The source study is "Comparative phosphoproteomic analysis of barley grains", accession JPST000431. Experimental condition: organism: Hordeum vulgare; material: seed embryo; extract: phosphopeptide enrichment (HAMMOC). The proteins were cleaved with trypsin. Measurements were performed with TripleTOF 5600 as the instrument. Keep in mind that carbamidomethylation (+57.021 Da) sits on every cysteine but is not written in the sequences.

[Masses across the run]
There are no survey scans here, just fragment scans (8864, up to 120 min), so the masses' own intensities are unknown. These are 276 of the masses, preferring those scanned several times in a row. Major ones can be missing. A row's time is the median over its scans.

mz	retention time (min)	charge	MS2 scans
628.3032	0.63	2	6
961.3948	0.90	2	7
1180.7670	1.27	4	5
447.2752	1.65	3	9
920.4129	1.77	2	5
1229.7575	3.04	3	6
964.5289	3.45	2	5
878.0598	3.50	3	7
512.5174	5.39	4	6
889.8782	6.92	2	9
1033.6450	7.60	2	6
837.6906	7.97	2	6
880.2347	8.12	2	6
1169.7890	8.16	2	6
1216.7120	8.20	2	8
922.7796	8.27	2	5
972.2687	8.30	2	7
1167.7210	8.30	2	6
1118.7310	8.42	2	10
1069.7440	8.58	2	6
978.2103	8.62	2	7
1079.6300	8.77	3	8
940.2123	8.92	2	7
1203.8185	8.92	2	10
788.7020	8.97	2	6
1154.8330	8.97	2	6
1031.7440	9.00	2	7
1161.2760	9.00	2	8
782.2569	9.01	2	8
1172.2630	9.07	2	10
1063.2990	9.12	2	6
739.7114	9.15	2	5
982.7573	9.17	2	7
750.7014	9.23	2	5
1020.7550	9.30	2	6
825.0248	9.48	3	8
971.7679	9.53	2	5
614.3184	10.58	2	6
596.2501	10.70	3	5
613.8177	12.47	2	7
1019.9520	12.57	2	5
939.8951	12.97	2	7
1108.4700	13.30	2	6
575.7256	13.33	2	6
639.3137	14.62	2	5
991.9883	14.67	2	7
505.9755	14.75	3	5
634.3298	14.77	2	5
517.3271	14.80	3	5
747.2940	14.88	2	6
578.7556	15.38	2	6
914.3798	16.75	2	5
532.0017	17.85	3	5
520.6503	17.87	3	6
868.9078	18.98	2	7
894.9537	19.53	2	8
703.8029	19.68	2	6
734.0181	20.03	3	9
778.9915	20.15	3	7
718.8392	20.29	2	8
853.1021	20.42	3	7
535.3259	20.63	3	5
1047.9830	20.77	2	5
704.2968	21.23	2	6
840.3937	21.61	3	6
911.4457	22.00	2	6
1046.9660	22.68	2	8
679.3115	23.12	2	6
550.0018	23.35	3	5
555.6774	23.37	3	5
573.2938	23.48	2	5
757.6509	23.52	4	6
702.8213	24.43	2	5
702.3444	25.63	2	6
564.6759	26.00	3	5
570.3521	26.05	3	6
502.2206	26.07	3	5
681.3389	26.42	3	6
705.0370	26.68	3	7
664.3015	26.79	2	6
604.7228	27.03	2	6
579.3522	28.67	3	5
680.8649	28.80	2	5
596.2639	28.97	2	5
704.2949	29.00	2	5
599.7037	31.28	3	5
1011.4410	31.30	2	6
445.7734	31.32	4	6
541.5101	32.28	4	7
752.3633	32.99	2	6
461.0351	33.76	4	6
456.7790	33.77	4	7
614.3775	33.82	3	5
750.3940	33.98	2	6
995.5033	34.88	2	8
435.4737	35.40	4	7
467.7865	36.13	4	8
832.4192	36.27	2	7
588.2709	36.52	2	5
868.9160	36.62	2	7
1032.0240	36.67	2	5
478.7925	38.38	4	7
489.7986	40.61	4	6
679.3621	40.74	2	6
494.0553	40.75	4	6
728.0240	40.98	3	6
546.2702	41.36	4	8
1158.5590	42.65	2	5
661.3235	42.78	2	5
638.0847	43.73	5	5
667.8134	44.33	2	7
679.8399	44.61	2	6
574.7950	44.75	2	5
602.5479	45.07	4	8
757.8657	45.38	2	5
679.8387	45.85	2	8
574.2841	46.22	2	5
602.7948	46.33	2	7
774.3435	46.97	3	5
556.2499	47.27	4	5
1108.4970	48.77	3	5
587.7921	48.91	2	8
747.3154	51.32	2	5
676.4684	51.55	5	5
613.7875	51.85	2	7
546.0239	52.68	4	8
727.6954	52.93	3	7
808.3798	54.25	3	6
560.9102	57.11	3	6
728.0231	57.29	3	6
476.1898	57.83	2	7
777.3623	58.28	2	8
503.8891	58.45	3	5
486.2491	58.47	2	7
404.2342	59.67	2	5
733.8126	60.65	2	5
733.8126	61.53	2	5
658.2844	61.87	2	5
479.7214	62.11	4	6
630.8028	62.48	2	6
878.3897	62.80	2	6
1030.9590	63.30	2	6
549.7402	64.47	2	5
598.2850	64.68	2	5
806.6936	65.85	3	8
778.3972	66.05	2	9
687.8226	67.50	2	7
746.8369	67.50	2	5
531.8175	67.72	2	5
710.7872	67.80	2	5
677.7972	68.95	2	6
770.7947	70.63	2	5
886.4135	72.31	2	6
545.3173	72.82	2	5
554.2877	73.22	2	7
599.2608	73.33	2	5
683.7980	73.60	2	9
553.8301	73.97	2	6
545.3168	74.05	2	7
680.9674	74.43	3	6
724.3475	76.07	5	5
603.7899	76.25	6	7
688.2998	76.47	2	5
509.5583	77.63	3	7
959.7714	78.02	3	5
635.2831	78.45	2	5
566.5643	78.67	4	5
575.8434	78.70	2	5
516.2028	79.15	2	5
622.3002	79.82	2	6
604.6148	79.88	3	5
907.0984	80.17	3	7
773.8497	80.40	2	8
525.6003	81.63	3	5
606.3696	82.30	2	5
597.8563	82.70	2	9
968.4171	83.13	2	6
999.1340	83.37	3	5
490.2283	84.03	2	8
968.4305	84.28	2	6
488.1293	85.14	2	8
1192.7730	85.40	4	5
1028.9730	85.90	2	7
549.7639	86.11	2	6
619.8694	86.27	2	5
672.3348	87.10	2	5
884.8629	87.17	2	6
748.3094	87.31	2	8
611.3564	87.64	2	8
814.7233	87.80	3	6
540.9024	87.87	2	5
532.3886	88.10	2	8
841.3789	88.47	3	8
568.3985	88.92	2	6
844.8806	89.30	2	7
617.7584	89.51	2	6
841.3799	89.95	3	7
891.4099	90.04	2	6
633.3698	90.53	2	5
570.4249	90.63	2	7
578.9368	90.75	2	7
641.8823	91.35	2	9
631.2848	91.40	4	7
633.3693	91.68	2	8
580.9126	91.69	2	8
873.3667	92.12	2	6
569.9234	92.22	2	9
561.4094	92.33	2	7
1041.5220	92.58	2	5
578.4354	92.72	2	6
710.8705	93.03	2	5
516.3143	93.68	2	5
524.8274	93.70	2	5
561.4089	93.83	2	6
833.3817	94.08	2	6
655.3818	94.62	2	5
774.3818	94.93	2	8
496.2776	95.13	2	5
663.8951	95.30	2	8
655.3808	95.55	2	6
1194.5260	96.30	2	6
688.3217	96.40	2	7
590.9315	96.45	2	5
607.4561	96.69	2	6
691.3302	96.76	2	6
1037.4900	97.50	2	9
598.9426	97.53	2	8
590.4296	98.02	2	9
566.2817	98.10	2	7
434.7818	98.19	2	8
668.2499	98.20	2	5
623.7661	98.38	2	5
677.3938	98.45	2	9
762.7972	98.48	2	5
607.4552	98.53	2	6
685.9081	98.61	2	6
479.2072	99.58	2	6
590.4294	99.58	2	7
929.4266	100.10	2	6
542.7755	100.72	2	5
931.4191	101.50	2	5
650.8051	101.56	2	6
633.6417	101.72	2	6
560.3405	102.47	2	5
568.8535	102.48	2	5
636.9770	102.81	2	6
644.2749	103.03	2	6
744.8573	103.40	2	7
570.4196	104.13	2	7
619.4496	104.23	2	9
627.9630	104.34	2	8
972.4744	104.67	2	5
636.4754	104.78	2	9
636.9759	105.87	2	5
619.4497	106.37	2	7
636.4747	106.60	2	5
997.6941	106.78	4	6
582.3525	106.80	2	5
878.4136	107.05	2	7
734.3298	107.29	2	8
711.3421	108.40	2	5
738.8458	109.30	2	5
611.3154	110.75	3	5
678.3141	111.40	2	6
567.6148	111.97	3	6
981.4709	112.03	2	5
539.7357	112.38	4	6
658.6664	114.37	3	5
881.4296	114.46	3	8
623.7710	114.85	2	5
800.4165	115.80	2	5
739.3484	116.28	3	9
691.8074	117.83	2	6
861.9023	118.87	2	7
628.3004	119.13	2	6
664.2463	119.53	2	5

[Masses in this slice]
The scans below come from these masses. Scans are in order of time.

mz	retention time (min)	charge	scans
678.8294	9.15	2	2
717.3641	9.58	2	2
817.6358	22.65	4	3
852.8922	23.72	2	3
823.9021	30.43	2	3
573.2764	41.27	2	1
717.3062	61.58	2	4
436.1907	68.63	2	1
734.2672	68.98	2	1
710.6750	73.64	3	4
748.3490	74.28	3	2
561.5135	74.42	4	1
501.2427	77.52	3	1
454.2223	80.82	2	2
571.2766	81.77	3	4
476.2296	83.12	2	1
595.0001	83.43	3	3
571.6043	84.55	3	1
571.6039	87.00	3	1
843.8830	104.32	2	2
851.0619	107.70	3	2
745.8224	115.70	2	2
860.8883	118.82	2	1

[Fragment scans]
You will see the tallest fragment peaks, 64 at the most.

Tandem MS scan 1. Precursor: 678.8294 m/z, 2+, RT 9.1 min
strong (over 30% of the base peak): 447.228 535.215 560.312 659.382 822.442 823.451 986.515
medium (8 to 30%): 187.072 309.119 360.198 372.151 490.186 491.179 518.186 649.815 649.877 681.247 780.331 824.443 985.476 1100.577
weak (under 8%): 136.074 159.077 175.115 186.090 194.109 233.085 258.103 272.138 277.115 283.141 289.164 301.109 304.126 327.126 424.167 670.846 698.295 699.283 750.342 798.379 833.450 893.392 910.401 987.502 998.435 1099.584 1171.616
Fragment assignments:
289.164	y2
360.198	y3
447.228	y4
560.312	y5
659.382	y6
822.442	y7
187.072	b2
258.103	b3
372.151	b4
535.215	b5
272.138	y2-NH3
518.186	b5-NH3
681.247	b6-NH3
780.331	b7-NH3
893.392	b8-NH3
159.077	a2
136.074	Y immonium
ID: ADANYYVLSANR, 99%

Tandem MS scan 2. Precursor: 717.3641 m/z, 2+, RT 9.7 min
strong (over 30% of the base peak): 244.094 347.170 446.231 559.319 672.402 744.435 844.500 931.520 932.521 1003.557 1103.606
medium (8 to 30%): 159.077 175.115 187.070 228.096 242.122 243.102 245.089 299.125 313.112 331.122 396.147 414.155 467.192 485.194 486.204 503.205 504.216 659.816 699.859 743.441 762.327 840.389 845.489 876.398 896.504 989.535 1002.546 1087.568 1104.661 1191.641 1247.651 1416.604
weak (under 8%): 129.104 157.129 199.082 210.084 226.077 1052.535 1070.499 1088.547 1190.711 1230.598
Fragment assignments:
347.170	y3
446.231	y4
559.319	y5
672.402	y6
743.441	y7
844.500	y8
931.520	y9
1002.546	y10
1103.606	y11
1247.651	y13
187.070	b2
244.094	b3
331.122	b4
503.205	b6
762.327	b9
1087.568	b12
313.112	b4-H2O
414.155	b5-H2O
485.194	b6-H2O
159.077	a2
ID: DAGSTASTAILVGDR, 50%; DAGSTASTAIIVGDR, 50%
The sequence fits with Ile and with Leu.

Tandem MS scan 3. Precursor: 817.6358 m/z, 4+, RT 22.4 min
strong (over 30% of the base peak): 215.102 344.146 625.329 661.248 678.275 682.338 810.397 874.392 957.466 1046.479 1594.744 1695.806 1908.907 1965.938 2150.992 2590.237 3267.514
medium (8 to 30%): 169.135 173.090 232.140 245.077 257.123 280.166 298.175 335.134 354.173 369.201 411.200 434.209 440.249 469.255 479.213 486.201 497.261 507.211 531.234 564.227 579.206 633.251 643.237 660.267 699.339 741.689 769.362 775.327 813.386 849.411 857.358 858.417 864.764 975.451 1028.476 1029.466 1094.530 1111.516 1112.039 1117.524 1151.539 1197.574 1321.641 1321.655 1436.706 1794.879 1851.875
Fragment assignments:
232.140	y2
369.201	y3
497.261	y4
625.329	y5
682.338	y6
810.397	y7
957.466	y8
1094.530	y9
1151.539	y10
1321.655	y12
1436.706	y13
769.362	y14^2
1594.744	y15
1695.806	y16
1794.879	y17
1851.875	y18
1908.907	y19
1965.938	y20
2150.992	y22
1111.516	y23^2
1197.574	y25^2
2590.237	y27
215.102	b2
344.146	b3
507.211	b4
564.227	b5
678.275	b6
775.327	b7
874.392	b8
975.451	b9
1046.479	b10
1117.524	b11
660.267	b6-H2O
661.248	b6-NH3
857.358	b8-NH3
1028.476	b10-H2O
1029.466	b10-NH3
479.213	a4
813.386	parent-NH3^4
3267.514	parent
245.077	internal DE
257.123	internal QQ
280.166	internal PVT-H2O
298.175	internal PVT
335.134	internal YGN
440.249	internal PVTAA
ID: VDEYGNPVTAAGQGGGVTGTDGLGHFQGQQHGR, 99%

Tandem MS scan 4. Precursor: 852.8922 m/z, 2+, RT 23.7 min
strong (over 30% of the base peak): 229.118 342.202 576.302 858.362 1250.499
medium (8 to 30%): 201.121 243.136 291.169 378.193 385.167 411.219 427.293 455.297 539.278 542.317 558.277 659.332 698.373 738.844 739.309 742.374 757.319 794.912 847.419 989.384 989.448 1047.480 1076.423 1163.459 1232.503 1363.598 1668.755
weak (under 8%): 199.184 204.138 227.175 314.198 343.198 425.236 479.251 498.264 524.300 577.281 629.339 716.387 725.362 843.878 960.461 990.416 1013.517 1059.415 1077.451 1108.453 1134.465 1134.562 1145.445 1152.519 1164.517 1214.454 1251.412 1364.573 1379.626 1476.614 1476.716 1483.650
Fragment assignments:
204.138	y2
291.169	y3
378.193	y4
479.251	y5
576.302	y6
757.319	y7
858.362	y8
989.384	y9
1076.423	y10
1163.459	y11
1250.499	y12
1363.598	y13
738.844	y14^2
229.118	b2
342.202	b3
542.317	b5
629.339	b6
716.387	b7
847.419	b8
558.277	y6-H2O
659.332	y7-H3PO4
739.309	y7-H2O
1059.415	y10-NH3
1145.445	y11-H2O
1152.519	y12-H3PO4
1232.503	y12-H2O
524.300	b5-H2O
698.373	b7-H2O
1483.650	b14-H2O
201.121	a2
843.878	parent-H2O^2
227.175	internal LL
243.136	internal EL
ID: VELLSSSMTT[+79.9663]PTSSGK, 99%

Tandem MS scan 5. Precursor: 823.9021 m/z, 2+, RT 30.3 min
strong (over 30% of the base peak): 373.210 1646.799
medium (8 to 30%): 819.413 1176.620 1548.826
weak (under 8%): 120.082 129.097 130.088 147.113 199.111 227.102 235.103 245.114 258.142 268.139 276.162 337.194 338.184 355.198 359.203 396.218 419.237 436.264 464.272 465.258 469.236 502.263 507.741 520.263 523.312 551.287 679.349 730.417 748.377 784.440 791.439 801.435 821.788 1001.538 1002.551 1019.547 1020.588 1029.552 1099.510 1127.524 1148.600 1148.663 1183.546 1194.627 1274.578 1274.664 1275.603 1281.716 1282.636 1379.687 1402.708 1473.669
Fragment assignments:
147.113	y1
373.210	y3
730.417	y6
801.435	y7
1183.546	y10
1379.687	y12
268.139	b2
551.287	b5
679.349	b6
1127.524	b10
1274.578	b11
130.088	y1-NH3
258.142	y2-H2O
355.198	y3-H2O
502.263	y4-H2O
748.377	b7-H3PO4
819.413	b8-H3PO4
1029.552	b10-H3PO4
1176.620	b11-H3PO4
1402.708	b13-H3PO4
337.194	a3
1646.799	parent
120.082	F immonium
ID: [-17.0265]-QRPVSQS[+79.9663]APLFPEK, 99%

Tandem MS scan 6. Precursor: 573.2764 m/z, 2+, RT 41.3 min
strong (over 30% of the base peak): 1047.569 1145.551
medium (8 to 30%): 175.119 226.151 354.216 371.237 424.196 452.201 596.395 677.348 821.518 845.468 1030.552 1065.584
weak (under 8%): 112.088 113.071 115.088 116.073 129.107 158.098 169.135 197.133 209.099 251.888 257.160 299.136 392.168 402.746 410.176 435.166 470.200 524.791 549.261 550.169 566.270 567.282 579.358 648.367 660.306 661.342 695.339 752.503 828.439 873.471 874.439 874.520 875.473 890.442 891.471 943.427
Fragment assignments:
175.119	y1
371.237	y3
596.395	y5
752.503	y6
550.169	b4
257.160	y2-NH3
354.216	y3-NH3
579.358	y5-NH3
821.518	y7-H3PO4
677.348	b6-H3PO4
873.471	b8-H3PO4
1145.551	parent
549.261	internal S[+79.9663]RPK
112.088	R-NH3 immonium
ID: [-17.0265]-QDS[+79.9663]RPKPVR, 99%

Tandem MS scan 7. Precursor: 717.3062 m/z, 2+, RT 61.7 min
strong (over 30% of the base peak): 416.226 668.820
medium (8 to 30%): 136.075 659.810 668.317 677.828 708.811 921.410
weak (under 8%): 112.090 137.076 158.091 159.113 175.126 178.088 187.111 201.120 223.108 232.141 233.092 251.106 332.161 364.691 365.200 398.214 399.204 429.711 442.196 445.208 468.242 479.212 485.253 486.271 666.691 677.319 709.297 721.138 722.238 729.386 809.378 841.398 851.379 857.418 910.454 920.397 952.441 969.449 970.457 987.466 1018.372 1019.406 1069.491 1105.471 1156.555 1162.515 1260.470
Fragment assignments:
232.141	y2
416.226	y4
251.106	b2
479.212	b4
851.379	b7
1018.372	b8
158.091	y1-NH3
398.214	y4-H2O
399.204	y4-NH3
485.253	y5-H3PO4
364.691	y7-H3PO4^2
857.418	y8-H3PO4
233.092	b2-H2O
332.161	b3-H2O
920.397	b8-H3PO4
223.108	a2
668.317	parent-H3PO4^2
136.075	Y immonium
137.076	Y immonium M+1
ID: YSVEESRS[+79.9663]PSGR, 98%

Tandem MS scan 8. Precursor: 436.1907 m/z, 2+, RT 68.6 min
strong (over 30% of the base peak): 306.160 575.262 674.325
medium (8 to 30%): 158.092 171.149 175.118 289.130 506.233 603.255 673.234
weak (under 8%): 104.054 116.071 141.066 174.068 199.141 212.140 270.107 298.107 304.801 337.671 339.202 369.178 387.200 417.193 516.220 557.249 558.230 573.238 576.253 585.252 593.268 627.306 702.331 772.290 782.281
Fragment assignments:
175.118	y1
306.160	y2
506.233	y4
673.234	y5
772.290	y6
199.141	b2
158.092	y1-NH3
289.130	y2-NH3
417.193	y3-H2O
575.262	y5-H3PO4
674.325	y6-H3PO4
337.671	y6-H3PO4^2
339.202	b4-H3PO4
171.149	a2
387.200	parent-H3PO4^2
104.054	M immonium
ID: VVS[+79.9663]AEMR, 95%

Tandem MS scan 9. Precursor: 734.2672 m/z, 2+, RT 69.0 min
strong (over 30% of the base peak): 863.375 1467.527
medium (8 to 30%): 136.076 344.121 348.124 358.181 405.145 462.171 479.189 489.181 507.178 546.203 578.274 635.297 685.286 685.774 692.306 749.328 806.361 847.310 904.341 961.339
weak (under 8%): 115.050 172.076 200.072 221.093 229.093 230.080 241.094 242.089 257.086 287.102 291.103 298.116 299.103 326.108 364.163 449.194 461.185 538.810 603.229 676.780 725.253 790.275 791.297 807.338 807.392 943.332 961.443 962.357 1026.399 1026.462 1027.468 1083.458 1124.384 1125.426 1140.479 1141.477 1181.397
Fragment assignments:
790.275	y8
847.310	y9
904.341	y10
961.339	y11
230.080	b3
287.102	b4
344.121	b5
507.178	b6
358.181	y4-H3PO4
578.274	y6-H3PO4
635.297	y7-H3PO4
692.306	y8-H3PO4
749.328	y9-H3PO4
806.361	y10-H3PO4
863.375	y11-H3PO4
943.332	y11-H2O
1083.458	y13-H3PO4
1140.479	y14-H3PO4
326.108	b5-H2O
489.181	b6-H2O
546.203	b7-H2O
479.189	a6
685.286	parent-H3PO4^2
725.253	parent-H2O^2
1467.527	parent
115.050	internal GG
221.093	internal GY
229.093	internal GGGG
136.076	Y immonium
ID: DGGGGYGGGGGGYGGS[+79.9663]R, 99%

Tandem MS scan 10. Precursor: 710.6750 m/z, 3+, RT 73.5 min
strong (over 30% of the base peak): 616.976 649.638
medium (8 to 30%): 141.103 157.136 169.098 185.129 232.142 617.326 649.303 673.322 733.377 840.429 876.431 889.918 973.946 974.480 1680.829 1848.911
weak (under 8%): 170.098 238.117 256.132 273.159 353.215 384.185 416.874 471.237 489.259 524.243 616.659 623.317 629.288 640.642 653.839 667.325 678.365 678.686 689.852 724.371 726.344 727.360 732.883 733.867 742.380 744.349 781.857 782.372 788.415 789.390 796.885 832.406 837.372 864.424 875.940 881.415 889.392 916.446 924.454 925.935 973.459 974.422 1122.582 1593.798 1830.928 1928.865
Fragment assignments:
232.142	y2
781.857	y14^2
889.392	y16^2
973.459	y18^2
649.303	y18^3
185.129	b2
353.215	b4
653.839	b13^2
471.237	y4-H2O
629.288	y6-H3PO4
726.344	y7-H3PO4
732.883	y14-H3PO4^2
796.885	y15-H3PO4^2
837.372	y15-NH3^2
840.429	y16-H3PO4^2
875.940	y17-H3PO4^2
1928.865	y18-NH3
924.454	y18-H3PO4^2
876.431	b17-H2O^2
157.136	a2
384.185	internal PASQ
ID: IAPASQSASSLHRPAS[+79.9663]QEGR, 50%; IAPASQSASS[+79.9663]LHRPASQEGR, 20%; IAPASQSAS[+79.9663]SLHRPASQEGR, 15%
The site of the modification is ambiguous.

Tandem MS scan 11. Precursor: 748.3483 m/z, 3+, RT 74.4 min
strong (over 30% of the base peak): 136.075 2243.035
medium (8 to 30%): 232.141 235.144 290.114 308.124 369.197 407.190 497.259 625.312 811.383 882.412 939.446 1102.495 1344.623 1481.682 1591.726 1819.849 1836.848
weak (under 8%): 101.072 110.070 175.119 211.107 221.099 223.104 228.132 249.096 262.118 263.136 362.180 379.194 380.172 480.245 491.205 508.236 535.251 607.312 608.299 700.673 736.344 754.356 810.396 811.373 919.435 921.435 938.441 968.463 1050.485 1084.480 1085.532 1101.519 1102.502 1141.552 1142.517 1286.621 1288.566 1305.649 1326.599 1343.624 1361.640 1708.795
Fragment assignments:
175.119	y1
232.141	y2
369.197	y3
497.259	y4
625.312	y5
754.356	y6
811.383	y7
882.412	y8
939.446	y9
1102.502	y10
1344.623	y13
1481.682	y14
1708.795	y16
1836.848	y17
968.463	y18^2
308.124	b3
407.190	b4
535.251	b5
1141.552	b11
1361.640	b13
608.299	y5-NH3
1819.849	y17-NH3
290.114	b3-H2O
938.441	b9-H2O
1343.624	b13-H2O
736.344	b15-H2O^2
2243.035	parent
101.072	Q immonium
110.070	H immonium
136.075	Y immonium
ID: GSYVQVQHGGQYGAGQ[+0.9840]QQHGR, 90%

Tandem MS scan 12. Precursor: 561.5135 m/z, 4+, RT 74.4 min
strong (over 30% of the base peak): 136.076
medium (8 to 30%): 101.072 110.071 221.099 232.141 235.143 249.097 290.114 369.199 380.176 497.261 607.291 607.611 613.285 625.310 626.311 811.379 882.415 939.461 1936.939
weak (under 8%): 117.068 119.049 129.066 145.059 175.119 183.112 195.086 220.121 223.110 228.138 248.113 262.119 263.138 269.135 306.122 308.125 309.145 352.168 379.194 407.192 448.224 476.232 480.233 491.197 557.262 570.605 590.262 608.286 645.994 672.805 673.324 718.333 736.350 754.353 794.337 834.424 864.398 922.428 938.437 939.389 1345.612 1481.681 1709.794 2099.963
Same neutral mass as scan 11, in a different charge state and at about the same time. Recurring here: that scan's y2, y3, y4, y5, y6, y7, y8 and y14.
Fragment assignments:
175.119	y1
232.141	y2
369.199	y3
497.261	y4
625.310	y5
754.353	y6
811.379	y7
882.415	y8
672.805	y13^2
1481.681	y14
145.059	b2
308.125	b3
407.192	b4
352.168	y3-NH3
480.233	y4-NH3
608.286	y5-NH3
922.428	y9-NH3
290.114	b3-H2O
938.437	b9-H2O
736.350	b15-H2O^2
117.068	a2
379.194	a4
557.262	parent-NH3^4
129.066	internal GA
195.086	internal HG
235.143	internal YV-CO
263.138	internal YV
101.072	Q immonium
110.071	H immonium
136.076	Y immonium
ID: GSYVQVQHGGQYGAGQ[+0.9840]QQHGR, 80%; GSYVQVQHGGQYGAGQQ[+0.9840]QHGR, 20%
The site of the modification is ambiguous.

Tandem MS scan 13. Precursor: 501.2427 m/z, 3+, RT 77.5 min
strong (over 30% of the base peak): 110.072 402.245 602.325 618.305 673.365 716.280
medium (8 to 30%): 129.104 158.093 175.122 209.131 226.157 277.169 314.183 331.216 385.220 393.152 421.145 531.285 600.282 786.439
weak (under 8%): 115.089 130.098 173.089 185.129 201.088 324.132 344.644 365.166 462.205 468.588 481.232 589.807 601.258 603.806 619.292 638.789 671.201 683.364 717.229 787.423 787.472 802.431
Fragment assignments:
175.122	y1
402.245	y4
531.285	y5
602.325	y6
673.365	y7
786.439	y8
638.789	y12^2
226.157	b2
393.152	b3
716.280	b6
158.093	y1-NH3
314.183	y3-NH3
385.220	y4-NH3
589.807	y12-H3PO4^2
209.131	b2-NH3
481.232	b5-H3PO4
618.305	b6-H3PO4
802.431	b8-H3PO4
365.166	a3
468.588	parent-H3PO4^3
185.129	internal IA
201.088	internal AE
324.132	internal GEH
110.072	H immonium
ID: KPS[+79.9663]GEHIAAEAGVR, 99%

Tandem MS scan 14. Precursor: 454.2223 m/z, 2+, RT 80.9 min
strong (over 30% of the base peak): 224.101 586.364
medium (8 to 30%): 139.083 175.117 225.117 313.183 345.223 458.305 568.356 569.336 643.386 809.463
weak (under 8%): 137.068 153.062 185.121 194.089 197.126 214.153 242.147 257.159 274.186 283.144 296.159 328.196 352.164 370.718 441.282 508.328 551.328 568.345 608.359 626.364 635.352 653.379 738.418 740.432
Fragment assignments:
175.117	y1
274.186	y2
345.223	y3
458.305	y4
586.364	y5
643.386	y6
740.432	y7
370.718	y7^2
257.159	y2-NH3
328.196	y3-NH3
441.282	y4-NH3
569.336	y5-NH3
626.364	y6-NH3
224.101	b3-H3PO4
352.164	b4-H3PO4
635.352	b7-H3PO4
214.153	internal QL-CO
242.147	internal QL
313.183	internal QLA
ID: S[+79.9663]PGQLAVR, 99%

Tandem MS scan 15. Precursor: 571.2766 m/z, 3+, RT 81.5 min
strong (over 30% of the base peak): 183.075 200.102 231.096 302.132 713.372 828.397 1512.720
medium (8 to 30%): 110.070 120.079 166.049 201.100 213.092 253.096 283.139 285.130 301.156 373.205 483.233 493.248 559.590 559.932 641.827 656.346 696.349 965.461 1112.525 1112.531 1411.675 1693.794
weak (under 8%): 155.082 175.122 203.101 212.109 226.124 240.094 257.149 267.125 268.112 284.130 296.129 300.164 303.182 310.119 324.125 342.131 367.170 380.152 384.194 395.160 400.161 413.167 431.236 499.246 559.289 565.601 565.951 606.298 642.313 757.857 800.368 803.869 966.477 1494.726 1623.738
Fragment assignments:
175.122	y1
303.182	y2
431.236	y3
559.289	y4
656.346	y5
713.372	y6
828.397	y7
965.461	y8
483.233	y8^2
1112.525	y9
606.298	y10^2
641.827	y11^2
1411.675	y12
1512.720	y13
200.102	b2
301.156	b3
696.349	y6-NH3
1494.726	y13-H2O
1623.738	y14-NH3
183.075	b2-NH3
283.139	b3-H2O
284.130	b3-NH3
413.167	b4-NH3
565.601	parent-NH3^3
155.082	internal GP
203.101	internal TE-CO
231.096	internal TE
253.096	internal HD
400.161	internal FHD
110.070	H immonium
120.079	F immonium
ID: AQTEAVFHDGPQQQR, 99%

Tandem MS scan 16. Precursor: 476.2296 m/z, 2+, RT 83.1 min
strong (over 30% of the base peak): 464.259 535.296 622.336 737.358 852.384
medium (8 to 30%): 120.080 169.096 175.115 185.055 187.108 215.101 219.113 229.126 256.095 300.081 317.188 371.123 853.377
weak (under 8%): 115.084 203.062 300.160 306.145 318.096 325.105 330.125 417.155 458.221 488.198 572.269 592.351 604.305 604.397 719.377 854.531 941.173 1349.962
Fragment assignments:
317.188	y3
464.259	y4
535.296	y5
622.336	y6
737.358	y7
852.384	y8
215.101	b2
330.125	b3
417.155	b4
488.198	b5
229.126	y2-NH3
187.108	a2
219.113	internal AF
306.145	internal SAF
120.080	F immonium
ID: VDDSAFAAR, 99%

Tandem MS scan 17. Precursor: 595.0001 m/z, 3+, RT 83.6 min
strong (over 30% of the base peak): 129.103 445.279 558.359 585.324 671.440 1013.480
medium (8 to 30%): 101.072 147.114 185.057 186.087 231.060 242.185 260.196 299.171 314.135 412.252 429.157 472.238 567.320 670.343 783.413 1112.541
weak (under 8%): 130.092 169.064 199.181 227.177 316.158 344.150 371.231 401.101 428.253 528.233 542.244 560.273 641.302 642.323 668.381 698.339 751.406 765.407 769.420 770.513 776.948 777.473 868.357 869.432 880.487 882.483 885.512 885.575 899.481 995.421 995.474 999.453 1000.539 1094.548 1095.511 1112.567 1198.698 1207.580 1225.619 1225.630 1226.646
Fragment assignments:
147.114	y1
260.196	y2
445.279	y4
558.359	y5
671.440	y6
770.513	y7
231.060	b2
344.150	b3
472.238	b4
585.324	b5
783.413	b7
1013.480	b9
1112.541	b10
1225.630	b11
129.103	y1-H2O
242.185	y2-H2O
371.231	y3-NH3
428.253	y4-NH3
567.320	b5-H2O
765.407	b7-H2O
995.474	b9-H2O
1094.548	b10-H2O
1095.511	b10-NH3
186.087	internal GQ
199.181	internal LL-CO
227.177	internal LL
299.171	internal LGQ
314.135	internal PTD
412.252	internal LLGQ
528.233	internal PTDDV
101.072	Q immonium
ID: DDLKLPTDDVLLGQIK, 99%

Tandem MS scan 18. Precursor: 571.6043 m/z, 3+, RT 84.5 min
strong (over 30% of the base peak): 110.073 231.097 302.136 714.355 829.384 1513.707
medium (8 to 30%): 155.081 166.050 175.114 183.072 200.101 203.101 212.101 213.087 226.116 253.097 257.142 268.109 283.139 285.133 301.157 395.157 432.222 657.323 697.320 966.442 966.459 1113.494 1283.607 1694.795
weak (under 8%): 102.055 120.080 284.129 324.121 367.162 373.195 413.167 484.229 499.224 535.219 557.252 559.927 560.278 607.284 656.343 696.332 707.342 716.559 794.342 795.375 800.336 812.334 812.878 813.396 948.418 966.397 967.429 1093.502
Against scan 15, the neutral mass is about 0.98 Da heavier. Recurring here: that scan's b2. Shifted by that mass: that scan's y3 to 432.222, y4 to 560.278, y5 to 657.323, y6 to 714.355, y7 to 829.384.
Fragment assignments:
432.222	y3
560.278	y4
657.323	y5
714.355	y6
829.384	y7
966.442	y8
1113.494	y9
557.252	y9^2
1283.607	y11
1513.707	y13
200.101	b2
697.320	y6-NH3
948.418	y8-H2O
812.878	y14-NH3^2
283.139	b3-H2O
284.129	b3-NH3
413.167	b4-NH3
696.332	b13-H2O^2
155.081	internal GP
203.101	internal TE-CO
213.087	internal TE-H2O
231.097	internal TE
257.142	internal FH-CO
285.133	internal FH
302.136	internal TEA
102.055	E immonium
110.073	H immonium
120.080	F immonium
ID: AQTEAVFHDGPQQQ[+0.9840]R, 55%; AQTEAVFHDGPQQ[+0.9840]QR, 40%
The site of the modification is ambiguous.

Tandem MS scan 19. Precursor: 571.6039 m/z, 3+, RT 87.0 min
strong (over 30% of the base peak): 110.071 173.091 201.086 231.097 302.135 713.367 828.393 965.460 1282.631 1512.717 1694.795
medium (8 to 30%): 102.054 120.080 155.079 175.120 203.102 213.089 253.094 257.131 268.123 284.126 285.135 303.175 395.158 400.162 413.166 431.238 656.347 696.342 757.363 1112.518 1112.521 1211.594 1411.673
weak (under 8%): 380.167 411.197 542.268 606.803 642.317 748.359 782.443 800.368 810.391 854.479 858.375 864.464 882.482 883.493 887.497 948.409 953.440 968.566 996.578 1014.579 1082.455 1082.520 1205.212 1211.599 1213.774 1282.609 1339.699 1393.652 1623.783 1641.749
Against scan 15, the neutral mass is about 0.98 Da heavier. Shared peaks include scan 15's y3, y5, y6, y7, y8, y9, y12 and y13. Moved by the same mass: scan 15's b2 to 201.086, b3 to 302.135.
Fragment assignments:
175.120	y1
303.175	y2
431.238	y3
656.347	y5
713.367	y6
828.393	y7
965.460	y8
1112.521	y9
1211.594	y10
1282.631	y11
1411.673	y12
1512.717	y13
1641.749	y14
201.086	b2
302.135	b3
748.359	b7
542.268	y4-NH3
696.342	y6-NH3
810.391	y7-H2O
1393.652	y12-H2O
1623.783	y14-H2O
284.126	b3-H2O
413.166	b4-H2O
173.091	a2
203.102	internal Q[+0.9840]T-CO
213.089	internal Q[+0.9840]T-H2O
231.097	internal Q[+0.9840]T
253.094	internal HD
285.135	internal FH
400.162	internal FHD
411.197	internal GPQQ
102.054	E immonium
110.071	H immonium
120.080	F immonium
ID: AQ[+0.9840]TEAVFHDGPQQQR, 95%

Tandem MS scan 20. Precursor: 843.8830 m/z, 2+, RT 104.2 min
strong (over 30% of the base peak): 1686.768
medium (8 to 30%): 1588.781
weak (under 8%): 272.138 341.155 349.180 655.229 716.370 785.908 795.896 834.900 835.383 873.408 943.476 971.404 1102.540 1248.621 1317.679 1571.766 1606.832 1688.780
Fragment assignments:
349.180	y3
716.370	y7
1248.621	y12
272.138	b2
971.404	b8
1317.679	y13-H3PO4
341.155	b3-H3PO4
655.229	b5-H2O
873.408	b8-H3PO4
835.383	parent-NH3^2
1686.768	parent
ID: RDS[+79.9663]FSAVQPGNVSSR, 85%

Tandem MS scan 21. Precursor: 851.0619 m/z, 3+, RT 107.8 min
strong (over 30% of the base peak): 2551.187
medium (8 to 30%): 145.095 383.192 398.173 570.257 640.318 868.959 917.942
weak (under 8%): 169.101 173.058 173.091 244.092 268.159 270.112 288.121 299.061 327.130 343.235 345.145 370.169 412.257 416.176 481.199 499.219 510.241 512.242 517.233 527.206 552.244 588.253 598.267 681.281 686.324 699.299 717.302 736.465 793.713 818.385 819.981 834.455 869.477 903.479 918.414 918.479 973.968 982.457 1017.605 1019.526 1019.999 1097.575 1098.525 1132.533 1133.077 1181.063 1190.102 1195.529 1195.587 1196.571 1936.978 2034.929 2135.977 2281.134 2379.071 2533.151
Fragment assignments:
343.235	y3
510.241	y4
834.455	y7
1195.529	y10
917.942	y16^2
982.457	y17^2
2034.929	y18
2135.977	y19
1132.533	y21^2
2379.071	y22
173.091	b2
288.121	b3
345.145	b4
416.176	b5
517.233	b6
588.253	b7
717.302	b8
412.257	y4-H3PO4
736.465	y7-H3PO4
903.479	y8-H3PO4
1097.575	y10-H3PO4
868.959	y16-H3PO4^2
973.968	y17-NH3^2
1936.978	y18-H3PO4
1019.526	y19-H3PO4^2
2281.134	y22-H3PO4
1181.063	y22-H2O^2
270.112	b3-H2O
327.130	b4-H2O
398.173	b5-H2O
499.219	b6-H2O
570.257	b7-H2O
699.299	b8-H2O
145.095	a2
244.092	internal ADG
383.192	internal PAVD
686.324	internal PPS[+79.9663]PVK
ID: TADGATAEPAVDEKPPS[+79.9663]PVKS[+79.9663]PVK, 99%

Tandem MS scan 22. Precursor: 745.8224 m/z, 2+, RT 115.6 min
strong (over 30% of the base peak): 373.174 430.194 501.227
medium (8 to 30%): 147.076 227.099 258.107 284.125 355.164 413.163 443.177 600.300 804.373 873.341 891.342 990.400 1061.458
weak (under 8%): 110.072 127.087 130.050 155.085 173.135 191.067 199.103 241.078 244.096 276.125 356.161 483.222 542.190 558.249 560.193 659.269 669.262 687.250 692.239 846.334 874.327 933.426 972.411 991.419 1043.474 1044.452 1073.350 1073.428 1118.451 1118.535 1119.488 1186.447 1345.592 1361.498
Fragment assignments:
147.076	y1
373.174	y3
430.194	y4
501.227	y5
600.300	y6
804.373	y8
933.426	y9
443.177	b4
687.250	b6
891.342	b8
990.400	b9
1061.458	b10
1118.451	b11
130.050	y1-NH3
258.107	y2-H2O
355.164	y3-H2O
413.163	y4-NH3
483.222	y5-H2O
873.341	b8-H2O
874.327	b8-NH3
972.411	b9-H2O
284.125	internal GPE
ID: AQDQDEGFVAGPEQ, 99%

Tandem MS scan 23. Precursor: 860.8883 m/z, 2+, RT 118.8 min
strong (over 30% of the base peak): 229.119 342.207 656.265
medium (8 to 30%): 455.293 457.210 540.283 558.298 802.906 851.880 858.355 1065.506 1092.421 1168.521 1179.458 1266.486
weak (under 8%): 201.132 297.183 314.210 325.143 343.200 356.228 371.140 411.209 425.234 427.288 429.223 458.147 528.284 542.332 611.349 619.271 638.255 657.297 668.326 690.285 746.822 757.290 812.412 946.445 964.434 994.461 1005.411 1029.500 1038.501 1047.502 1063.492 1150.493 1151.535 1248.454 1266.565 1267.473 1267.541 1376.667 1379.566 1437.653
Compared with scan 4, the neutral mass is about 15.99 Da heavier. Recurring here: scan 4's b2, b3 and y8. Shifted by that mass, divided by the ion's charge: that scan's y10 to 1092.421, y11 to 1179.458, y12 to 1266.486, y13 to 1379.566, y14^2 to 746.822.
Fragment assignments:
656.265	y6
858.355	y8
1005.411	y9
1092.421	y10
1179.458	y11
1266.486	y12
1379.566	y13
690.285	y13^2
746.822	y14^2
229.119	b2
342.207	b3
455.293	b4
1065.506	b10
558.298	y6-H3PO4
638.255	y6-H2O
994.461	y10-H3PO4
1168.521	y12-H3PO4
611.349	b6-H2O
946.445	b9-H2O
1047.502	b10-H2O
314.210	a3
427.288	a4
851.880	parent-H2O^2
ID: VELLSSSM[+15.9949]TTPTSS[+79.9663]GK, 55%; VELLSSSM[+15.9949]TTPTS[+79.9663]SGK, 35%; VELLSSSM[+15.9949]TTPT[+79.9663]SSGK, 10%
The site of the modification is ambiguous.

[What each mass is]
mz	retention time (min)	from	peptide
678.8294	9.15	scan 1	ADANYYVLSANR
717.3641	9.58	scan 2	DAGSTASTAILVGDR (I or L uncertain)
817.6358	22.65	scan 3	VDEYGNPVTAAGQGGGVTGTDGLGHFQGQQHGR
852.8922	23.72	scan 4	VELLSSSMTT[+79.9663]PTSSGK
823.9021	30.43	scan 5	[-17.0265]-QRPVSQS[+79.9663]APLFPEK
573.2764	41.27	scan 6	[-17.0265]-QDS[+79.9663]RPKPVR
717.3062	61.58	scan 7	YSVEESRS[+79.9663]PSGR
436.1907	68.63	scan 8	VVS[+79.9663]AEMR
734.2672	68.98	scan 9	DGGGGYGGGGGGYGGS[+79.9663]R
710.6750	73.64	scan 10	IAPASQSASSLHRPAS[+79.9663]QEGR (site uncertain)
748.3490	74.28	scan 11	GSYVQVQHGGQYGAGQ[+0.9840]QQHGR
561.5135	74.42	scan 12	GSYVQVQHGGQYGAGQ[+0.9840]QQHGR (site uncertain)
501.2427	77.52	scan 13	KPS[+79.9663]GEHIAAEAGVR
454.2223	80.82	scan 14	S[+79.9663]PGQLAVR
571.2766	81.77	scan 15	AQTEAVFHDGPQQQR
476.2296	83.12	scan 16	VDDSAFAAR
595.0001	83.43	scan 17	DDLKLPTDDVLLGQIK
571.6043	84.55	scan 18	AQTEAVFHDGPQQQ[+0.9840]R (site uncertain)
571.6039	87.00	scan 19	AQ[+0.9840]TEAVFHDGPQQQR
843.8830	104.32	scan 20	RDS[+79.9663]FSAVQPGNVSSR
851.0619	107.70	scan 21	TADGATAEPAVDEKPPS[+79.9663]PVKS[+79.9663]PVK
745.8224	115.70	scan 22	AQDQDEGFVAGPEQ
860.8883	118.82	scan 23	VELLSSSM[+15.9949]TTPTSS[+79.9663]GK (site uncertain)